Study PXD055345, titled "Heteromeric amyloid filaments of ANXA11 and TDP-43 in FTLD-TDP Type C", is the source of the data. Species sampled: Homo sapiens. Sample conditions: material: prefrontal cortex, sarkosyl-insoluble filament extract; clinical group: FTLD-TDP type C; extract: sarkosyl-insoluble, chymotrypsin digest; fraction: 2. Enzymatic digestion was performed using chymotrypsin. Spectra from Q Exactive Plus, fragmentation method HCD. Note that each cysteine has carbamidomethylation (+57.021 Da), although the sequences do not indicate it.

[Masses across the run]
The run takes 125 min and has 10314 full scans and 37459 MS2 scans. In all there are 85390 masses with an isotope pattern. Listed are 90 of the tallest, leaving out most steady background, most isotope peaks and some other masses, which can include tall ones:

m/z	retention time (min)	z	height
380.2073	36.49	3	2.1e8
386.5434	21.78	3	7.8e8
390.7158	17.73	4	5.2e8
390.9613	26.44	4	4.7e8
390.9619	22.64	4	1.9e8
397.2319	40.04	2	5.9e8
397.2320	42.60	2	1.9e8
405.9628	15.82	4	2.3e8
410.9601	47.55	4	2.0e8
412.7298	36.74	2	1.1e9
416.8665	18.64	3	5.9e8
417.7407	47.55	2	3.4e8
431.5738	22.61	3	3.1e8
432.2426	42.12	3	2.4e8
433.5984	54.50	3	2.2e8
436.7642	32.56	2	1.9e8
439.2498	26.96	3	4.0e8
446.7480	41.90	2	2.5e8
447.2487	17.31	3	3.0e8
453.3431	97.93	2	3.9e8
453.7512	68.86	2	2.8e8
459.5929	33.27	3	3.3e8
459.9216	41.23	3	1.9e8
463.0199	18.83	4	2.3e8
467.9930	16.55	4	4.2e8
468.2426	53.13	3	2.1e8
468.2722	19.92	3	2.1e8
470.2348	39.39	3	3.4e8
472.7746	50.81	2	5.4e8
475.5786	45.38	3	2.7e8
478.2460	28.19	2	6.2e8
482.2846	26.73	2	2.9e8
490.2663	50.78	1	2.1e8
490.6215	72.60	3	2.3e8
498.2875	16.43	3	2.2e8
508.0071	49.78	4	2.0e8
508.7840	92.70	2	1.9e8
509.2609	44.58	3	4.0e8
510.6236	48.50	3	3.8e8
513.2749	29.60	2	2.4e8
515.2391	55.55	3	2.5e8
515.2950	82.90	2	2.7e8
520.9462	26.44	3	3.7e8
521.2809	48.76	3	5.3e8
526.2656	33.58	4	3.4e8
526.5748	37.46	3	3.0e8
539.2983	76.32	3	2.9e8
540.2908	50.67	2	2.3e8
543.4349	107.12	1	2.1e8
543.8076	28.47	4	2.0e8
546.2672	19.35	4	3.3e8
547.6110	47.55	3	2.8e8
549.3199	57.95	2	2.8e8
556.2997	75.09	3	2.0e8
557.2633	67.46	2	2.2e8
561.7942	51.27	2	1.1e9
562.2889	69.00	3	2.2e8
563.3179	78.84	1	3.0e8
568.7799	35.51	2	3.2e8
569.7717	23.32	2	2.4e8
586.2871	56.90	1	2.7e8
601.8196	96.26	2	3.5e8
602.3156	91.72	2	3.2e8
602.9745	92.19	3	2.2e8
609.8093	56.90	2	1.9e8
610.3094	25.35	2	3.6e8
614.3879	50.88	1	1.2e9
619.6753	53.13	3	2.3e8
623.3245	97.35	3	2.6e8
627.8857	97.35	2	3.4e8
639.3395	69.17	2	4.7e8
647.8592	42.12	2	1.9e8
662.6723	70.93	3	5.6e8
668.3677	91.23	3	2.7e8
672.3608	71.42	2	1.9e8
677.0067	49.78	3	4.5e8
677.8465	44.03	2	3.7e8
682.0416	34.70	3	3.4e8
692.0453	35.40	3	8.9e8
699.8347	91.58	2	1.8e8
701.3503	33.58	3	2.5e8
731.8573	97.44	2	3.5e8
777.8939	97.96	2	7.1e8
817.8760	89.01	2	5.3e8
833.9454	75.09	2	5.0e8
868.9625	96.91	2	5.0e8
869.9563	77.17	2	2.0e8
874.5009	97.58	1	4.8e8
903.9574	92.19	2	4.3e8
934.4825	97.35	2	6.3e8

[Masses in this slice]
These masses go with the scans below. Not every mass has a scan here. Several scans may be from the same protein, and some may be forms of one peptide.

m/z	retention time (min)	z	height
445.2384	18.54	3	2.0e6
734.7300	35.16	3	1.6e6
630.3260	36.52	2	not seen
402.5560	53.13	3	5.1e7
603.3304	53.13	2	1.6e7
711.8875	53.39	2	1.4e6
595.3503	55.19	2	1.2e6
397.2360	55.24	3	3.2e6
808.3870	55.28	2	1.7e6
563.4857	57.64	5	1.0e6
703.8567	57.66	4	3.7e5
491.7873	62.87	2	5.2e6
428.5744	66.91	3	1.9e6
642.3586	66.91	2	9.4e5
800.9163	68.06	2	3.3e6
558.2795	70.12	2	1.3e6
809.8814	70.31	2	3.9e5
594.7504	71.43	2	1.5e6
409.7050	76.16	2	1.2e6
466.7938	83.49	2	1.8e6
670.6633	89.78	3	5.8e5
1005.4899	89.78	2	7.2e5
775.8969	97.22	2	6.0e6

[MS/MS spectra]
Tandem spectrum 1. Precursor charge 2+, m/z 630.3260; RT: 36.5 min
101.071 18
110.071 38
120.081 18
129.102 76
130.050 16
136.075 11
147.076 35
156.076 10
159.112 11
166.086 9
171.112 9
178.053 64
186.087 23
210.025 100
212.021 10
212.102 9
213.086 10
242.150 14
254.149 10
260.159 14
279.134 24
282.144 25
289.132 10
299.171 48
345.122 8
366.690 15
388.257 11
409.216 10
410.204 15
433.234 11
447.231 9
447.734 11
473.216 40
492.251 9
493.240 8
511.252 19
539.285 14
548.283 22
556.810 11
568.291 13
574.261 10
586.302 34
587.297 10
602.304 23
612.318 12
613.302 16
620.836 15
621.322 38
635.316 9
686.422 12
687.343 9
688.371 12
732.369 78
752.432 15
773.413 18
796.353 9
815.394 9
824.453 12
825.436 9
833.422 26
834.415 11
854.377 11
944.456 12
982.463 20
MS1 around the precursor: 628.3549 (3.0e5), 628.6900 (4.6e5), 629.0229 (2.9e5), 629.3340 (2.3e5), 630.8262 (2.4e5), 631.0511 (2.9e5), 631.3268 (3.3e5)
Sequence: QGLQTPSCKIQ
Est. probability: 99%
Annotation: a1 at 101.071, y1-NH3 at 130.050, y1 at 147.076, b2 at 186.087, y2-H2O at 242.150, y2 at 260.159, b3-NH3 at 282.144, b3 at 299.171, PSC internal at 345.122, y6++ at 366.690, y3 at 388.257, b4-H2O at 409.216, b4-NH3 at 410.204, PSCK internal at 473.216, b5-NH3 at 511.252, y4 at 548.283, PSCKI internal at 586.302, precursor-H2O++ at 621.322, y5 at 635.316, y6 at 732.369, y7 at 833.422, b8-H2O at 854.377, y8-NH3 at 944.456

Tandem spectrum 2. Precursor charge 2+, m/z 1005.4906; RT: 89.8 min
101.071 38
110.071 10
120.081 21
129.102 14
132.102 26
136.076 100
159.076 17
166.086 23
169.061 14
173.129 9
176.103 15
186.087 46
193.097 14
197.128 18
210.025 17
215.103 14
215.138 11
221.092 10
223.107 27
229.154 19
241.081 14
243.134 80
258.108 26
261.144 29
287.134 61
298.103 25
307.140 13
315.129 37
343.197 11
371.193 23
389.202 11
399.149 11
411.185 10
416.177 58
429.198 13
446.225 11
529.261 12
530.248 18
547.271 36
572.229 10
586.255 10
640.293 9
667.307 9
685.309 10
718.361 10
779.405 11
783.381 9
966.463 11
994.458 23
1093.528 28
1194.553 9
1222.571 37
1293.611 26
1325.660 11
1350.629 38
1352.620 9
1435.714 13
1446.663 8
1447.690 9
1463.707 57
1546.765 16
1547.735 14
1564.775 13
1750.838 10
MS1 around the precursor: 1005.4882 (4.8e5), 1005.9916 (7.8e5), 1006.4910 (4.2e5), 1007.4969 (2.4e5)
Sequence: VDENNLTAHVEAGITGQEL
Est. probability: 99%
Annotation: imm. Q at 101.071, imm. H at 110.071, y1 at 132.102, TG internal at 159.076, GQ internal at 186.087, LT-H2O internal at 197.128, b2 at 215.103, LT internal at 215.138, y2-H2O at 243.134, QE internal at 258.108, y2 at 261.144, TGQ internal at 287.134, GQE internal at 315.129, AGIT internal at 343.197, y3-H2O at 371.193, y3 at 389.202, TGQE internal at 416.177, y4-NH3 at 429.198, y4 at 446.225, y5-H2O at 529.261, y5-NH3 at 530.248, y5 at 547.271, b5 at 572.229, b6-H2O at 667.307, b6 at 685.309, a9 at 966.463, b9 at 994.458, b10 at 1093.528, b11 at 1222.571, b12 at 1293.611, y13 at 1325.660, b13 at 1350.629, a14 at 1435.714, b14 at 1463.707, b15-H2O at 1546.765, b15-NH3 at 1547.735, b15 at 1564.775

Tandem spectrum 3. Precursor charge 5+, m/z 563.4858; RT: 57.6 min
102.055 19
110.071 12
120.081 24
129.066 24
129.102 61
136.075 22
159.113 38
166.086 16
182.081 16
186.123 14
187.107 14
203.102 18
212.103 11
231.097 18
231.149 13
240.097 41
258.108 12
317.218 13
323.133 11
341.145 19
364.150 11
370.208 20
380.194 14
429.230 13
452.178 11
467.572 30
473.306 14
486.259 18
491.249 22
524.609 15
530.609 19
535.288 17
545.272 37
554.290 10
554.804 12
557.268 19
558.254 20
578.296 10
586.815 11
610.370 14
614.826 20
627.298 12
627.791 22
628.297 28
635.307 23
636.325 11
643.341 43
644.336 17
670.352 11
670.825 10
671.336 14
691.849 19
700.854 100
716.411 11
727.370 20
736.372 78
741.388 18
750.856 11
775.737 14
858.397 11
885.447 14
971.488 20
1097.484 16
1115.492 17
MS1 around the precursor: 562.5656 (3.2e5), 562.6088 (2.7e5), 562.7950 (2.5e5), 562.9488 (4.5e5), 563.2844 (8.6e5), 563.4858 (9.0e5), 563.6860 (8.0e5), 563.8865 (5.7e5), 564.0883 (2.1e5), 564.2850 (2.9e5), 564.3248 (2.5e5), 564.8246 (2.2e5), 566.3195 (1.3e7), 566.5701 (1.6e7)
Sequence: EQTEAAAREEILAN[+0.9840]GGSLSHHHGVGKL as its M+1 isotope
Est. probability: 90%
Annotation: a1 at 102.055, imm. H at 110.071, y3++ at 159.113, GK internal at 186.123, TE-CO internal at 203.102, TE internal at 231.097, b2-H2O at 240.097, b2 at 258.108, y3 at 317.218, b3-H2O at 341.145, y13+++ at 429.230, y14+++ at 467.572, y5 at 473.306, y9++ at 486.259, y15+++ at 491.249, b10++ at 558.254, y6 at 610.370, y12++ at 614.826, y13++ at 643.341, b12++ at 671.336, y14-H2O++ at 691.849, y14++ at 700.854, y15-H2O++ at 727.370, y15++ at 736.372, y23+++ at 775.737, b10-H2O at 1097.484, b10 at 1115.492

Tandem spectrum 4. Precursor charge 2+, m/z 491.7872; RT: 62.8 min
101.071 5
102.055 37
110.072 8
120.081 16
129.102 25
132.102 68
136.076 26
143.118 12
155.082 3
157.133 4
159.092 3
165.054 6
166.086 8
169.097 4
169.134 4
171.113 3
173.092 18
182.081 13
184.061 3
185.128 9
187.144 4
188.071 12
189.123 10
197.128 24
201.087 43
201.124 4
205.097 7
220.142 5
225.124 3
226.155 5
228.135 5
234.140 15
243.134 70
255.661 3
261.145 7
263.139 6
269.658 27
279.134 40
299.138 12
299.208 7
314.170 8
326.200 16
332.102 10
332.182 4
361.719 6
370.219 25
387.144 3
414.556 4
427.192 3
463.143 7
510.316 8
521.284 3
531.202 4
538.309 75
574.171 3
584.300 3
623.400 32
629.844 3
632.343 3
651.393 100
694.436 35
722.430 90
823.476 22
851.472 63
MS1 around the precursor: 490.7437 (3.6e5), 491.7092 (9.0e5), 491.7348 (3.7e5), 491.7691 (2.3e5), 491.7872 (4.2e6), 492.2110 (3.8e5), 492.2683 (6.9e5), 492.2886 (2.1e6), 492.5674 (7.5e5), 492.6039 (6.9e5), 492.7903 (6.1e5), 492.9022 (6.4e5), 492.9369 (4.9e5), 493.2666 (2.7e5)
Sequence: RVNPALAEL
Est. probability: 99%
Annotation: imm. E at 102.055, y1 at 132.102, AL-CO internal at 157.133, PA internal at 169.097, AE-CO internal at 173.092, AL internal at 185.128, AE internal at 201.087, b4++ at 234.140, y2-H2O at 243.134, y2 at 261.145, b5++ at 269.658, y3-H2O at 314.170, b6++ at 326.200, y3 at 332.182, b7++ at 361.719, b3 at 370.219, a5 at 510.316, b5-NH3 at 521.284, b5 at 538.309, a6 at 623.400, b6 at 651.393, a7 at 694.436, b7 at 722.430, a8 at 823.476, b8 at 851.472

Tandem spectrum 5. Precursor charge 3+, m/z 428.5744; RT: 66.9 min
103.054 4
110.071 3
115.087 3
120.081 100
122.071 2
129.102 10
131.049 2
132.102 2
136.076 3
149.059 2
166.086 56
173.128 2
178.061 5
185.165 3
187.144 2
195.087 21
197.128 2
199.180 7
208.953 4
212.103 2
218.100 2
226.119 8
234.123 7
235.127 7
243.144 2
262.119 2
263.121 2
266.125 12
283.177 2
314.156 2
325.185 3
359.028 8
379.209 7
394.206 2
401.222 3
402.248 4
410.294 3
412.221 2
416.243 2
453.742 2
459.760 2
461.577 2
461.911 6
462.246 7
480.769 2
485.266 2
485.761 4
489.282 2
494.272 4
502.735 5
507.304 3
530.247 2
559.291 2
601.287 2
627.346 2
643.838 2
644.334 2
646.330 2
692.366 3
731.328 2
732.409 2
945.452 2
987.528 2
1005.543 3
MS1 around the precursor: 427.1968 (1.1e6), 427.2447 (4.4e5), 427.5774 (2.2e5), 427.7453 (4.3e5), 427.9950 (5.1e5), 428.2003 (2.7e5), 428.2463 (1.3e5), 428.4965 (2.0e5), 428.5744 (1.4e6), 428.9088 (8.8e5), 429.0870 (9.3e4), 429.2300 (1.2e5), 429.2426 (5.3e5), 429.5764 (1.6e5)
Sequence: GHALKPQVSSIF
Est. probability: 99%
Annotation: imm. H at 110.071, imm. F at 120.081, y1 at 166.086, b2 at 195.087, PQ internal at 226.119, b3 at 266.125, PQV internal at 325.185, b4 at 379.209, PQVS internal at 412.221, b8++ at 416.243, b9++ at 459.760, b10-H2O++ at 494.272, b5 at 507.304, b7 at 732.409, b10-H2O at 987.528, b10 at 1005.543

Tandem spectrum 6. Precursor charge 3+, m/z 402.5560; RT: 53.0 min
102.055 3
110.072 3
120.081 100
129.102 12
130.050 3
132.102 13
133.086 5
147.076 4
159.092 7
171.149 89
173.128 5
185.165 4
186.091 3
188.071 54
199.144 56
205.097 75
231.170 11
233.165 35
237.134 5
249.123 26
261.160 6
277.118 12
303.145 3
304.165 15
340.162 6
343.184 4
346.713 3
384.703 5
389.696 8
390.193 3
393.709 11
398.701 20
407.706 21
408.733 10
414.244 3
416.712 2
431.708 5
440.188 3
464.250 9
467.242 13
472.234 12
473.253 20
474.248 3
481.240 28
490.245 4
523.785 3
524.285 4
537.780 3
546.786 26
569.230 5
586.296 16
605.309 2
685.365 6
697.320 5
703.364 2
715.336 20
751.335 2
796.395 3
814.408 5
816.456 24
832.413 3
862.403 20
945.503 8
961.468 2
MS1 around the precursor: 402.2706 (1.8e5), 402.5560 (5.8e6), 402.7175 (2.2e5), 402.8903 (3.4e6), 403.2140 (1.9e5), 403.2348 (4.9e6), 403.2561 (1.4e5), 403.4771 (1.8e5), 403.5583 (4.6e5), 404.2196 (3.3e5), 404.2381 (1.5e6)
Sequence: LFEGDREKVL
Est. probability: 99%
Annotation: imm. E at 102.055, imm. F at 120.081, y1 at 132.102, y2 at 231.170, a2 at 233.165, b2 at 261.160, y7++ at 408.733, REK internal at 414.244, y8-H2O++ at 464.250, y8++ at 473.253, b9++ at 537.780, y9++ at 546.786, y7 at 816.456, y8 at 945.503

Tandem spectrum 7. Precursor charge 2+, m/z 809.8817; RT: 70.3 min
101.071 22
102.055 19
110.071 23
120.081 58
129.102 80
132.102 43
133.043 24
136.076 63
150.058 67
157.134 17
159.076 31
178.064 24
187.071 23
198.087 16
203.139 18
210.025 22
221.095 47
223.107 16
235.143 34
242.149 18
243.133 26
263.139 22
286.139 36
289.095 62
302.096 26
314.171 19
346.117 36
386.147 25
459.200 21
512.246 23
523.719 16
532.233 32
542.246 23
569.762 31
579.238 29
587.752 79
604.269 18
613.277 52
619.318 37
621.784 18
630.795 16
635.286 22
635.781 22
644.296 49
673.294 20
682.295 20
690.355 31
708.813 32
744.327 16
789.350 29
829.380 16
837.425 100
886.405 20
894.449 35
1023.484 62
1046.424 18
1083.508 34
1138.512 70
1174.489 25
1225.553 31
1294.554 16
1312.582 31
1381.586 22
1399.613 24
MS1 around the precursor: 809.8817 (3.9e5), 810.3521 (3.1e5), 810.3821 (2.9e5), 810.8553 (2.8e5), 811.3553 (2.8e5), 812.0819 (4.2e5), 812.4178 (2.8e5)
Sequence: CQGLKDSPCQLEAL
Est. probability: 99%
Annotation: imm. Q at 101.071, imm. E at 102.055, y1 at 132.102, a1 at 133.043, y2 at 203.139, b2 at 289.095, y3-H2O at 314.171, b3 at 346.117, PCQ internal at 386.147, b4 at 459.200, b9++ at 523.719, b10-NH3++ at 579.238, b10++ at 587.752, b11-H2O++ at 635.286, b11-NH3++ at 635.781, b11++ at 644.296, b12++ at 708.813, b13++ at 744.327, b7 at 789.350, b8 at 886.405, b9 at 1046.424, b10 at 1174.489, b12-NH3 at 1399.613

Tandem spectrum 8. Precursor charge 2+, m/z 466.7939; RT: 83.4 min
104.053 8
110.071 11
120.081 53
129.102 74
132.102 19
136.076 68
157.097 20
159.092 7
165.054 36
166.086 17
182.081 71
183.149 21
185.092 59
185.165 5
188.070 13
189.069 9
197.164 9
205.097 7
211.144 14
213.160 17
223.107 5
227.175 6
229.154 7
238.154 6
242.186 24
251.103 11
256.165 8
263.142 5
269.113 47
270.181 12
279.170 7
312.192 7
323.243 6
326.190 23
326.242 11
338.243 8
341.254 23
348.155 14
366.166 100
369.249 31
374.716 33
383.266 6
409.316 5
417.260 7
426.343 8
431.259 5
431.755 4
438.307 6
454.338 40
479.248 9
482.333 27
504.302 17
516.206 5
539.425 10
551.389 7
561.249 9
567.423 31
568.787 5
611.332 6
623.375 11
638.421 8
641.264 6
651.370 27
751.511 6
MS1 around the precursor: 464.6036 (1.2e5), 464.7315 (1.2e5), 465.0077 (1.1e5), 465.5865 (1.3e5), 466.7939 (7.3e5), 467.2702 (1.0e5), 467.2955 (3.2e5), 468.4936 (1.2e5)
Sequence: LKVLIPSY
Est. probability: 99%
Annotation: imm. Y at 136.076, y1 at 182.081, b2 at 242.186, y2-H2O at 251.103, y2 at 269.113, b3-H2O at 323.243, VLI internal at 326.242, b3 at 341.254, y3-H2O at 348.155, y3 at 366.166, a4 at 426.343, b4 at 454.338, y4 at 479.248, a5 at 539.425, b5 at 567.423, b7 at 751.511

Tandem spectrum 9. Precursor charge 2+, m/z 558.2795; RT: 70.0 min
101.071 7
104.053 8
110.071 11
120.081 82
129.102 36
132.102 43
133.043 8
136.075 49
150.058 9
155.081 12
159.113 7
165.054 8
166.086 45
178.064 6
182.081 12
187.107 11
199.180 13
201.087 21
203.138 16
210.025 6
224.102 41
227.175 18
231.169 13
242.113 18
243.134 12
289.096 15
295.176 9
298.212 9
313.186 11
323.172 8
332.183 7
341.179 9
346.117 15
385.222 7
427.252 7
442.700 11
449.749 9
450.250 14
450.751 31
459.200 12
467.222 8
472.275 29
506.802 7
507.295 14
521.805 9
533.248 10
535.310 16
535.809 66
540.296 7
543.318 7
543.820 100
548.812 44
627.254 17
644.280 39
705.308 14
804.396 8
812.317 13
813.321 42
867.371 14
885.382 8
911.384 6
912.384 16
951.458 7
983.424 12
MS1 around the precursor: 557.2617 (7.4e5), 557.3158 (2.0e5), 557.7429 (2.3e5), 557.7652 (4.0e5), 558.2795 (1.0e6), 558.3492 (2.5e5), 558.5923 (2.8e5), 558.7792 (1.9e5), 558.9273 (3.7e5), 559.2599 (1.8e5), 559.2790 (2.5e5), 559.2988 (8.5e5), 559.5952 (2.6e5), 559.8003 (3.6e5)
Sequence: CQGLGQPGSVL
Est. probability: 99%
Annotation: imm. Q at 101.071, y1 at 132.102, a1 at 133.043, y2 at 231.169, b2 at 289.096, b3 at 346.117, b4 at 459.200, y5 at 472.275, b6-NH3 at 627.254, b6 at 644.280, b9-H2O at 867.371, b9 at 885.382

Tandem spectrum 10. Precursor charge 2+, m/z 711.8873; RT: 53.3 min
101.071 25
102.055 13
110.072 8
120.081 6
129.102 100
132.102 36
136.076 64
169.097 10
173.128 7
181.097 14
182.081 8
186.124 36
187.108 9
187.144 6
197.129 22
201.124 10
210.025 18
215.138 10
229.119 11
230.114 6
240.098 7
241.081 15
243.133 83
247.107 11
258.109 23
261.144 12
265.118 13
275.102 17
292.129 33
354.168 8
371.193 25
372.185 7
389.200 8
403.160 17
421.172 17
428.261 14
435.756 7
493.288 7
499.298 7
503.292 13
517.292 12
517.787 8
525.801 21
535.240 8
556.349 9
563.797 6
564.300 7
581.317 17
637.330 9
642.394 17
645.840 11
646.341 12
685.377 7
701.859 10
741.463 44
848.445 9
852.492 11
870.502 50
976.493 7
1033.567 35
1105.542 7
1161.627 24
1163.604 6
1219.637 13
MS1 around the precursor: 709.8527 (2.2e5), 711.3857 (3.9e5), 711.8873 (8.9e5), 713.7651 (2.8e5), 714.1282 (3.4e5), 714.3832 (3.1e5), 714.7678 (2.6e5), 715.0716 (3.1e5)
Sequence: GKGGKTLVEYQEL as its M+1 isotope
Est. probability: 99%
Annotation: imm. Q at 101.071, imm. E at 102.055, y1 at 132.102, imm. Y at 136.076, b2-NH3 at 169.097, b2 at 186.124, TL-CO internal at 187.144, TL-H2O internal at 197.129, VE-CO internal at 201.124, TL internal at 215.138, VE internal at 229.119, QE-CO internal at 230.114, QE-H2O internal at 240.098, y2-H2O at 243.133, QE internal at 258.109, y2 at 261.144, YQ internal at 292.129, y3-H2O at 371.193, y3 at 389.200, EYQ-H2O internal at 403.160, EYQ internal at 421.172, b5 at 428.261, b9++ at 435.756, b10++ at 517.292, y4-NH3 at 535.240, b11++ at 581.317, b12-NH3++ at 637.330, b7 at 642.394, b12++ at 645.840, b12++ isotope at 646.341, b8 at 741.463, b9-H2O at 852.492, b9 at 870.502, y8-H2O at 976.493, b10 at 1033.567, b11 at 1161.627

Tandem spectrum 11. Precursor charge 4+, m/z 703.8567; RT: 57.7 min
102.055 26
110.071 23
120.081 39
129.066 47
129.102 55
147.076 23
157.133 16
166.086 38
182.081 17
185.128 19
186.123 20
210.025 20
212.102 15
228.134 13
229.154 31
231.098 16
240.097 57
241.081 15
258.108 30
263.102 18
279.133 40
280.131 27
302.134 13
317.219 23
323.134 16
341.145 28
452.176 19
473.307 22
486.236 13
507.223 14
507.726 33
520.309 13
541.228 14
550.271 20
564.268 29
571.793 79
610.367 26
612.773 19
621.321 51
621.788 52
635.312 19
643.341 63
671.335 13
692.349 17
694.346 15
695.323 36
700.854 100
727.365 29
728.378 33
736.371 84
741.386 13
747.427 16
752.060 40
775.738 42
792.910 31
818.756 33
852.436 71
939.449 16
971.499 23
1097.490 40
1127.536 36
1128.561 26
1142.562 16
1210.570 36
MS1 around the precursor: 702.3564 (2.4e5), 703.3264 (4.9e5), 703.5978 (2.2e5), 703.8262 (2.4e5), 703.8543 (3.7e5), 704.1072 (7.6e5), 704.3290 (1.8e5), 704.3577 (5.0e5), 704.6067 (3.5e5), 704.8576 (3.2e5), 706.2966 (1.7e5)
Sequence: EQTEAAAREEILAN[+0.9840]GGSLSHHHGVGKL
Est. probability: 98%
Annotation: a1 at 102.055, imm. H at 110.071, LA-CO internal at 157.133, LA internal at 185.128, GK internal at 186.123, TE internal at 231.098, b2-H2O at 240.097, b2-NH3 at 241.081, b2 at 258.108, TEA internal at 302.134, y3 at 317.219, b3-H2O at 341.145, y5 at 473.307, b5-H2O at 541.228, y6 at 610.367, y13++ at 643.341, b12++ at 671.335, y14-NH3++ at 692.349, y14++ at 700.854, y15-H2O++ at 727.365, y21+++ at 728.378, y15++ at 736.371, y7 at 747.427, y22+++ at 752.060, y23+++ at 775.738, y16++ at 792.910, y24+++ at 818.756, y25+++ at 852.436, b10-H2O at 1097.490, b11-H2O at 1210.570

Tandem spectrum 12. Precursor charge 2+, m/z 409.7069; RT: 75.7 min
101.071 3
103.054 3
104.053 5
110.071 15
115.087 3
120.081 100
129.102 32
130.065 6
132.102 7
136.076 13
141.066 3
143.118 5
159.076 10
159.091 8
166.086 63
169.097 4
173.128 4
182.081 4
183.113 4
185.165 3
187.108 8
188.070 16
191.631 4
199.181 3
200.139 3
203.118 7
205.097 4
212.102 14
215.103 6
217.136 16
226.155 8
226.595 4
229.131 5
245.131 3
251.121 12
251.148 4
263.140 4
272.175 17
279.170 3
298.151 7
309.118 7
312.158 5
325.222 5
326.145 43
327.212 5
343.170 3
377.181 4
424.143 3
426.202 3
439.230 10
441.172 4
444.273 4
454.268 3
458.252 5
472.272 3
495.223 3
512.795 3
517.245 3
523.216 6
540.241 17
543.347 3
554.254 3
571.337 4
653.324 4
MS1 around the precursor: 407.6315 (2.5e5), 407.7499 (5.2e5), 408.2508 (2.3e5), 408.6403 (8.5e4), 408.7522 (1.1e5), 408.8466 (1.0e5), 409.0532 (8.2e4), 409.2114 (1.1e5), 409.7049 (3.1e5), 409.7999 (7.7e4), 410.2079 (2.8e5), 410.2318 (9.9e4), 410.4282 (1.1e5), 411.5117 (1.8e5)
Sequence: VDPNNIF
Est. probability: 80%
Also possible: something unlisted (20%)
Annotation: imm. F at 120.081, y1 at 166.086, a2 at 187.108, b2 at 215.103, y2 at 279.170, b3 at 312.158, PNN internal at 326.145, b4 at 426.202, PNNI internal at 439.230, DPNN internal at 441.172, b5-NH3 at 523.216, b5 at 540.241, b6 at 653.324

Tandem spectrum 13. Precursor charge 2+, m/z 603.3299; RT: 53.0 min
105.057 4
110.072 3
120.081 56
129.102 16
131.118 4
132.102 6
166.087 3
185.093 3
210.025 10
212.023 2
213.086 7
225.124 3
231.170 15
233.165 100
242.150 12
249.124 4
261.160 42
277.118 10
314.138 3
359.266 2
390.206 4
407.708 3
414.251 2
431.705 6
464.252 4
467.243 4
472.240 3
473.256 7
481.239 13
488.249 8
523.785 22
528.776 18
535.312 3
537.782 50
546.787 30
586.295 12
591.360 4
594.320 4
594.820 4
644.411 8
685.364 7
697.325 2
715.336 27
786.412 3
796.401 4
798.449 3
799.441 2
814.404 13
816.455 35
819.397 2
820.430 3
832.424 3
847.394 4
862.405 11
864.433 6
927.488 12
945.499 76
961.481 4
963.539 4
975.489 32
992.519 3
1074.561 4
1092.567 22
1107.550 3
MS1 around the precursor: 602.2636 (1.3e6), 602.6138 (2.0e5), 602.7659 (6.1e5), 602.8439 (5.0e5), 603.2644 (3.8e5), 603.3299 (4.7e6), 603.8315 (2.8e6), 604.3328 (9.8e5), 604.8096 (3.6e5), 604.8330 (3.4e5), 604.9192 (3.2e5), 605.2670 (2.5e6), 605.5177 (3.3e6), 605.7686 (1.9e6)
Same neutral mass as scan 6, at another charge and at about the same time. Recurring here: scan 6's b2, b9++, y1, y2, y7, y8, y8++ and y9++.
Sequence: LFEGDREKVL
Est. probability: 99%
Annotation: imm. F at 120.081, y1 at 132.102, y2 at 231.170, a2 at 233.165, FE-CO internal at 249.124, b2 at 261.160, FE internal at 277.118, y3 at 359.266, b3 at 390.206, y8-H2O++ at 464.252, y8++ at 473.256, b8++ at 488.249, b9-H2O++ at 528.776, b9++ at 537.782, y9++ at 546.787, precursor-H2O++ at 594.320, precursor-NH3++ at 594.820, y5 at 644.411, y7-H2O at 798.449, y7 at 816.455, a7 at 819.397, b7 at 847.394, y8-H2O at 927.488, y8 at 945.499, b8 at 975.489, b9 at 1074.561, y9 at 1092.567

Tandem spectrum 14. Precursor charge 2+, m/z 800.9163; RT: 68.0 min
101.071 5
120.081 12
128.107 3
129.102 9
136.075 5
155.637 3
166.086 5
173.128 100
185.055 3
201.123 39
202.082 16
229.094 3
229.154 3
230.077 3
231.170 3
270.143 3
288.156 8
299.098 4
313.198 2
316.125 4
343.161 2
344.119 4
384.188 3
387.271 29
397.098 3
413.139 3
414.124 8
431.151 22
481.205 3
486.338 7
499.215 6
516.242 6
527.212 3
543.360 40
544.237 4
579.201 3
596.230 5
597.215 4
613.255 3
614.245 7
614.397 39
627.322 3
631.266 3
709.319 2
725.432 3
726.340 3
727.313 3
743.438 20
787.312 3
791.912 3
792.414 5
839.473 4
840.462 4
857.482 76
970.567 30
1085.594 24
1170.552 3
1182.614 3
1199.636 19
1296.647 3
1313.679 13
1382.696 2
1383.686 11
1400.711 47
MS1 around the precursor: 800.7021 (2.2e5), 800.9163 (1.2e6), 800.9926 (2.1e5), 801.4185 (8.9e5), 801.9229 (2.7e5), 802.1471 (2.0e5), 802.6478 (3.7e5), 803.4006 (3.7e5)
Sequence: TVSNNDINEAGVRVL
Est. probability: 99%
Annotation: a2 at 173.128, b2 at 201.123, SN internal at 202.082, NN internal at 229.094, ND internal at 230.077, y2 at 231.170, b3-H2O at 270.143, b3 at 288.156, GVR internal at 313.198, SNN internal at 316.125, NDI internal at 343.161, NND internal at 344.119, b4-H2O at 384.188, y3 at 387.271, SNND internal at 431.151, y4 at 486.338, b5-NH3 at 499.215, b5 at 516.242, y5 at 543.360, b6-H2O at 613.255, b6-NH3 at 614.245, y6 at 614.397, b6 at 631.266, y7-H2O at 725.432, b7-H2O at 726.340, y7 at 743.438, precursor-H2O++ at 791.912, precursor-H2O++ isotope at 792.414, y8-H2O at 839.473, y8-NH3 at 840.462, y8 at 857.482, y9 at 970.567, y10 at 1085.594, y11-NH3 at 1182.614, y11 at 1199.636, y12-NH3 at 1296.647, y12 at 1313.679, y13-H2O at 1382.696, y13-NH3 at 1383.686, y13 at 1400.711

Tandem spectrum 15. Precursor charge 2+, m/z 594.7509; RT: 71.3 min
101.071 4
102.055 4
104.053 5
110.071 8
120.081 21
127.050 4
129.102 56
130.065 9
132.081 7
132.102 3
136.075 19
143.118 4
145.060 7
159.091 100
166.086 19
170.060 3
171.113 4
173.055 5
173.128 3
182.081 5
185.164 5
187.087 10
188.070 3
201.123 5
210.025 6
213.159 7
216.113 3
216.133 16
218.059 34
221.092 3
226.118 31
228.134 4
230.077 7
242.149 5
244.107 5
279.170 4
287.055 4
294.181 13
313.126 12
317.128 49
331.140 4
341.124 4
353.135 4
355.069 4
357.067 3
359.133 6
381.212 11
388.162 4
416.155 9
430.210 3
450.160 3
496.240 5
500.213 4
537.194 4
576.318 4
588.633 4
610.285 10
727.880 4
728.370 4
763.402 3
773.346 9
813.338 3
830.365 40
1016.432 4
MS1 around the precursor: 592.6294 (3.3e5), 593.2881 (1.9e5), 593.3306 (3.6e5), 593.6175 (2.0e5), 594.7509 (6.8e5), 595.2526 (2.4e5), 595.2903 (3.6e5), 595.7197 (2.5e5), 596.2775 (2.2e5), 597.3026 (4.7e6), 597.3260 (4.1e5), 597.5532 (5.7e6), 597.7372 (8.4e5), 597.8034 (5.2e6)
Sequence: N[+0.9840]GWGYNDSKF
Est. probability: 98%
Annotation: imm. F at 120.081, imm. Y at 136.075, a2 at 145.060, imm. W at 159.091, y1 at 166.086, b2 at 173.055, GW-CO internal at 216.113, SK internal at 216.133, GY internal at 221.092, ND internal at 230.077, GW internal at 244.107, y2 at 294.181, a3 at 331.140, b3-H2O at 341.124, b3 at 359.133, y3 at 381.212, a4 at 388.162, b4 at 416.155, GYND internal at 450.160, y4 at 496.240, y8-NH3++ at 500.213, y5 at 610.285, y6 at 773.346, y7-NH3 at 813.338, y7 at 830.365

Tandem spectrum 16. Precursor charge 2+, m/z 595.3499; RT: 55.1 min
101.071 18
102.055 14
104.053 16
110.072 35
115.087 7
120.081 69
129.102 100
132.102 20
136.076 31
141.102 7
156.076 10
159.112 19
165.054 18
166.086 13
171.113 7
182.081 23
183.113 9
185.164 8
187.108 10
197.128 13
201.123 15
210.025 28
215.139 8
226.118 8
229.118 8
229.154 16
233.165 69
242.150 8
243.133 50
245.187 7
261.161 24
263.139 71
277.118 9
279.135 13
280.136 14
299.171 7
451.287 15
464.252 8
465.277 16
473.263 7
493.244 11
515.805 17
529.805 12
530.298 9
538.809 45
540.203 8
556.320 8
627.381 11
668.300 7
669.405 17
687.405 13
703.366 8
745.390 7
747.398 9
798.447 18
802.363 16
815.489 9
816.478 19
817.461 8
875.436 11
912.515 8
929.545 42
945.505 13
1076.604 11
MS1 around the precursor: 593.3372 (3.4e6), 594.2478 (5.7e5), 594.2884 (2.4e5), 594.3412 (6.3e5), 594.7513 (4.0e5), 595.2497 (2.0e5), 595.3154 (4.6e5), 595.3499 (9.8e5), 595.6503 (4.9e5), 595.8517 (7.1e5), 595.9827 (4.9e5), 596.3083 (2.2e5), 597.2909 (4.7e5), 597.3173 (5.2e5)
Sequence: IFNKKGQIEL
Est. probability: 99%
Annotation: imm. Q at 101.071, imm. E at 102.055, imm. F at 120.081, y1 at 132.102, a2 at 233.165, y2-H2O at 243.133, b2 at 261.161, GQI internal at 299.171, b8++ at 465.277, b9++ at 529.805, y9-NH3++ at 530.298, y9++ at 538.809, y6-H2O at 669.405, y6 at 687.405, b7-H2O at 798.447, y7 at 815.489, b7 at 816.478, b8-NH3 at 912.515, b8 at 929.545, y9 at 1076.604

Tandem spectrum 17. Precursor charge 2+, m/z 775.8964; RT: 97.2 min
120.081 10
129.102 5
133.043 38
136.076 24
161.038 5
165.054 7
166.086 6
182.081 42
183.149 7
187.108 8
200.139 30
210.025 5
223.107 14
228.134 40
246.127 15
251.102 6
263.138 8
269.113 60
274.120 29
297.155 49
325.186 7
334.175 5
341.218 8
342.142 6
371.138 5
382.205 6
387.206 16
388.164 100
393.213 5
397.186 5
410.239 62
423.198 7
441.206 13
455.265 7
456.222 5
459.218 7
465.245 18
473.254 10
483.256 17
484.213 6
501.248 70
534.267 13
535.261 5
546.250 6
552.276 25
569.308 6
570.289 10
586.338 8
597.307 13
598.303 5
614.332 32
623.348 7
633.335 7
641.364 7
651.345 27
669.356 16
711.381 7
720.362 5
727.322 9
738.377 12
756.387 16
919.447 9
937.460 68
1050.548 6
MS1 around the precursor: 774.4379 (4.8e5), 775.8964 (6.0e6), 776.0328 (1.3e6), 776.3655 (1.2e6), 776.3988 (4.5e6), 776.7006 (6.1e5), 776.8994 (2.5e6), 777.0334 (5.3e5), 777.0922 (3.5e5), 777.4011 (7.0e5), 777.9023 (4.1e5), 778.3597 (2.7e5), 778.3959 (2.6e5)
Sequence: NLCIIPIGGGTSVSY
Est. probability: 99%
Annotation: imm. C(cam) at 133.043, imm. Y at 136.076, y1 at 182.081, SV internal at 187.108, a2 at 200.139, b2 at 228.134, LC-CO internal at 246.127, y2-H2O at 251.102, y2 at 269.113, LC internal at 274.120, PIGG internal at 325.186, b3-NH3 at 371.138, PIGGG internal at 382.205, LCI internal at 387.206, b3 at 388.164, a4 at 473.254, PIGGGT internal at 483.256, b4 at 501.248, a5 at 586.338, b5-NH3 at 597.307, b5 at 614.332, b6 at 711.381, y8 at 727.322, y10-H2O at 919.447, y10 at 937.460, y11 at 1050.548

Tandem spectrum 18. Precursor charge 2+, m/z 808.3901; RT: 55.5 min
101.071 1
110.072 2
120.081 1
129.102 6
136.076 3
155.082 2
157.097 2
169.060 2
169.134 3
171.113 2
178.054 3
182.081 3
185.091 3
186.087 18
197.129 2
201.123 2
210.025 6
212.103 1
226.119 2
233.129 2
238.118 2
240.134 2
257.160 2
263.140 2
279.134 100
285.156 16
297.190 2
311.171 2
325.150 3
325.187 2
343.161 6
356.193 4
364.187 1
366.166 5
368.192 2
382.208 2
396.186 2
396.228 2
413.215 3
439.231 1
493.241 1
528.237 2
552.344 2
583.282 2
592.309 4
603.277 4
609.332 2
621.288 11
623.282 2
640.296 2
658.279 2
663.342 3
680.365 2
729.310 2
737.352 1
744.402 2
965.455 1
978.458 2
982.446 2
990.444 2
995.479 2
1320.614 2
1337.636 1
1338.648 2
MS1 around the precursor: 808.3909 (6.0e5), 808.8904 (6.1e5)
Sequence: ANVAGPVANSNPTGSPY
Est. probability: 98%
Annotation: imm. Y at 136.076, GP internal at 155.082, SP-CO internal at 157.097, b2-NH3 at 169.060, PV-CO internal at 169.134, VA internal at 171.113, y1 at 182.081, SP internal at 185.091, b2 at 186.087, PV internal at 197.129, NP internal at 212.103, AGP internal at 226.119, a3 at 257.160, y2 at 279.134, b3 at 285.156, VAGP internal at 325.187, PTGS internal at 343.161, b4 at 356.193, y3 at 366.166, PVAN internal at 382.208, b5-NH3 at 396.186, b5 at 413.215, b6-NH3 at 493.241, PVANSN internal at 583.282, b7-NH3 at 592.309, y6-H2O at 603.277, b7 at 609.332, y6 at 621.288, b8-NH3 at 663.342, b8 at 680.365, b11-NH3 at 978.458, b15-NH3 at 1320.614, b15 at 1337.636, b15 isotope at 1338.648

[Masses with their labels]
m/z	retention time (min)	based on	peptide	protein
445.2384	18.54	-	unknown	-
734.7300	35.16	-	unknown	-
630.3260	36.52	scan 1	QGLQTPSCKIQ	RNH1
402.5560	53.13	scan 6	LFEGDREKVL	AGPS
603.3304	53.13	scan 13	LFEGDREKVL	AGPS
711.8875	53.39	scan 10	GKGGKTLVEYQEL as its M+1 isotope	NOVA2 (or a close relative)
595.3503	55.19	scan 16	IFNKKGQIEL	AGPS
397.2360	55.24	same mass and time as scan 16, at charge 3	IFNKKGQIEL	AGPS
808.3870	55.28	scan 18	ANVAGPVANSNPTGSPY	NOVA2
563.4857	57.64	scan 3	EQTEAAAREEILAN[+0.9840]GGSLSHHHGVGKL as its M+1 isotope	AGPS
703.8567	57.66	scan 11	EQTEAAAREEILAN[+0.9840]GGSLSHHHGVGKL	AGPS
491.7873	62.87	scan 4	RVNPALAEL	RNH1
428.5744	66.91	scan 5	GHALKPQVSSIF	AGPS
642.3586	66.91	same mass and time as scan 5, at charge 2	GHALKPQVSSIF	AGPS
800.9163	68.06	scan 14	TVSNNDINEAGVRVL	RNH1
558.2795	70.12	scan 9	CQGLGQPGSVL	RNH1
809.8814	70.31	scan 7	CQGLKDSPCQLEAL	RNH1
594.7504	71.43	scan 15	N[+0.9840]GWGYNDSKF	AGPS
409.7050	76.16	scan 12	VDPNNIF (uncertain)	AGPS, if the peptide is right
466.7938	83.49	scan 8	LKVLIPSY	NOVA2 (or a close relative)
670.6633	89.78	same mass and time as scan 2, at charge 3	VDENNLTAHVEAGITGQEL	AGPS
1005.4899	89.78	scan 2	VDENNLTAHVEAGITGQEL	AGPS
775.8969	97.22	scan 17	NLCIIPIGGGTSVSY	AGPS

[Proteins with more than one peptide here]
- Scans 1, 4, 7, 9 and 14: 5 peptides of Ribonuclease inhibitor (RNH1, P13489). These scans cover residues 53-61, 78-88, 176-204 and 362-372 of its 461 residues.
- Scans 2, 3, 5, 6, 11, 13, 15, 16 and 17: 7 peptides of Alkyldihydroxyacetonephosphate synthase, peroxisomal (AGPS, O00116). These scans cover residues 94-113, 229-243, 269-287, 429-440, 469-478 and 596-622 of its 658 residues. Scan 12 may belong here too.
- Scans 8, 10 and 18: 3 peptides of RNA-binding protein Nova-2 (NOVA2, Q9UNW9). These scans cover residues 35-42, 215-231 and 423-435 of its 492 residues. 2 of the peptides could also come from a close relative.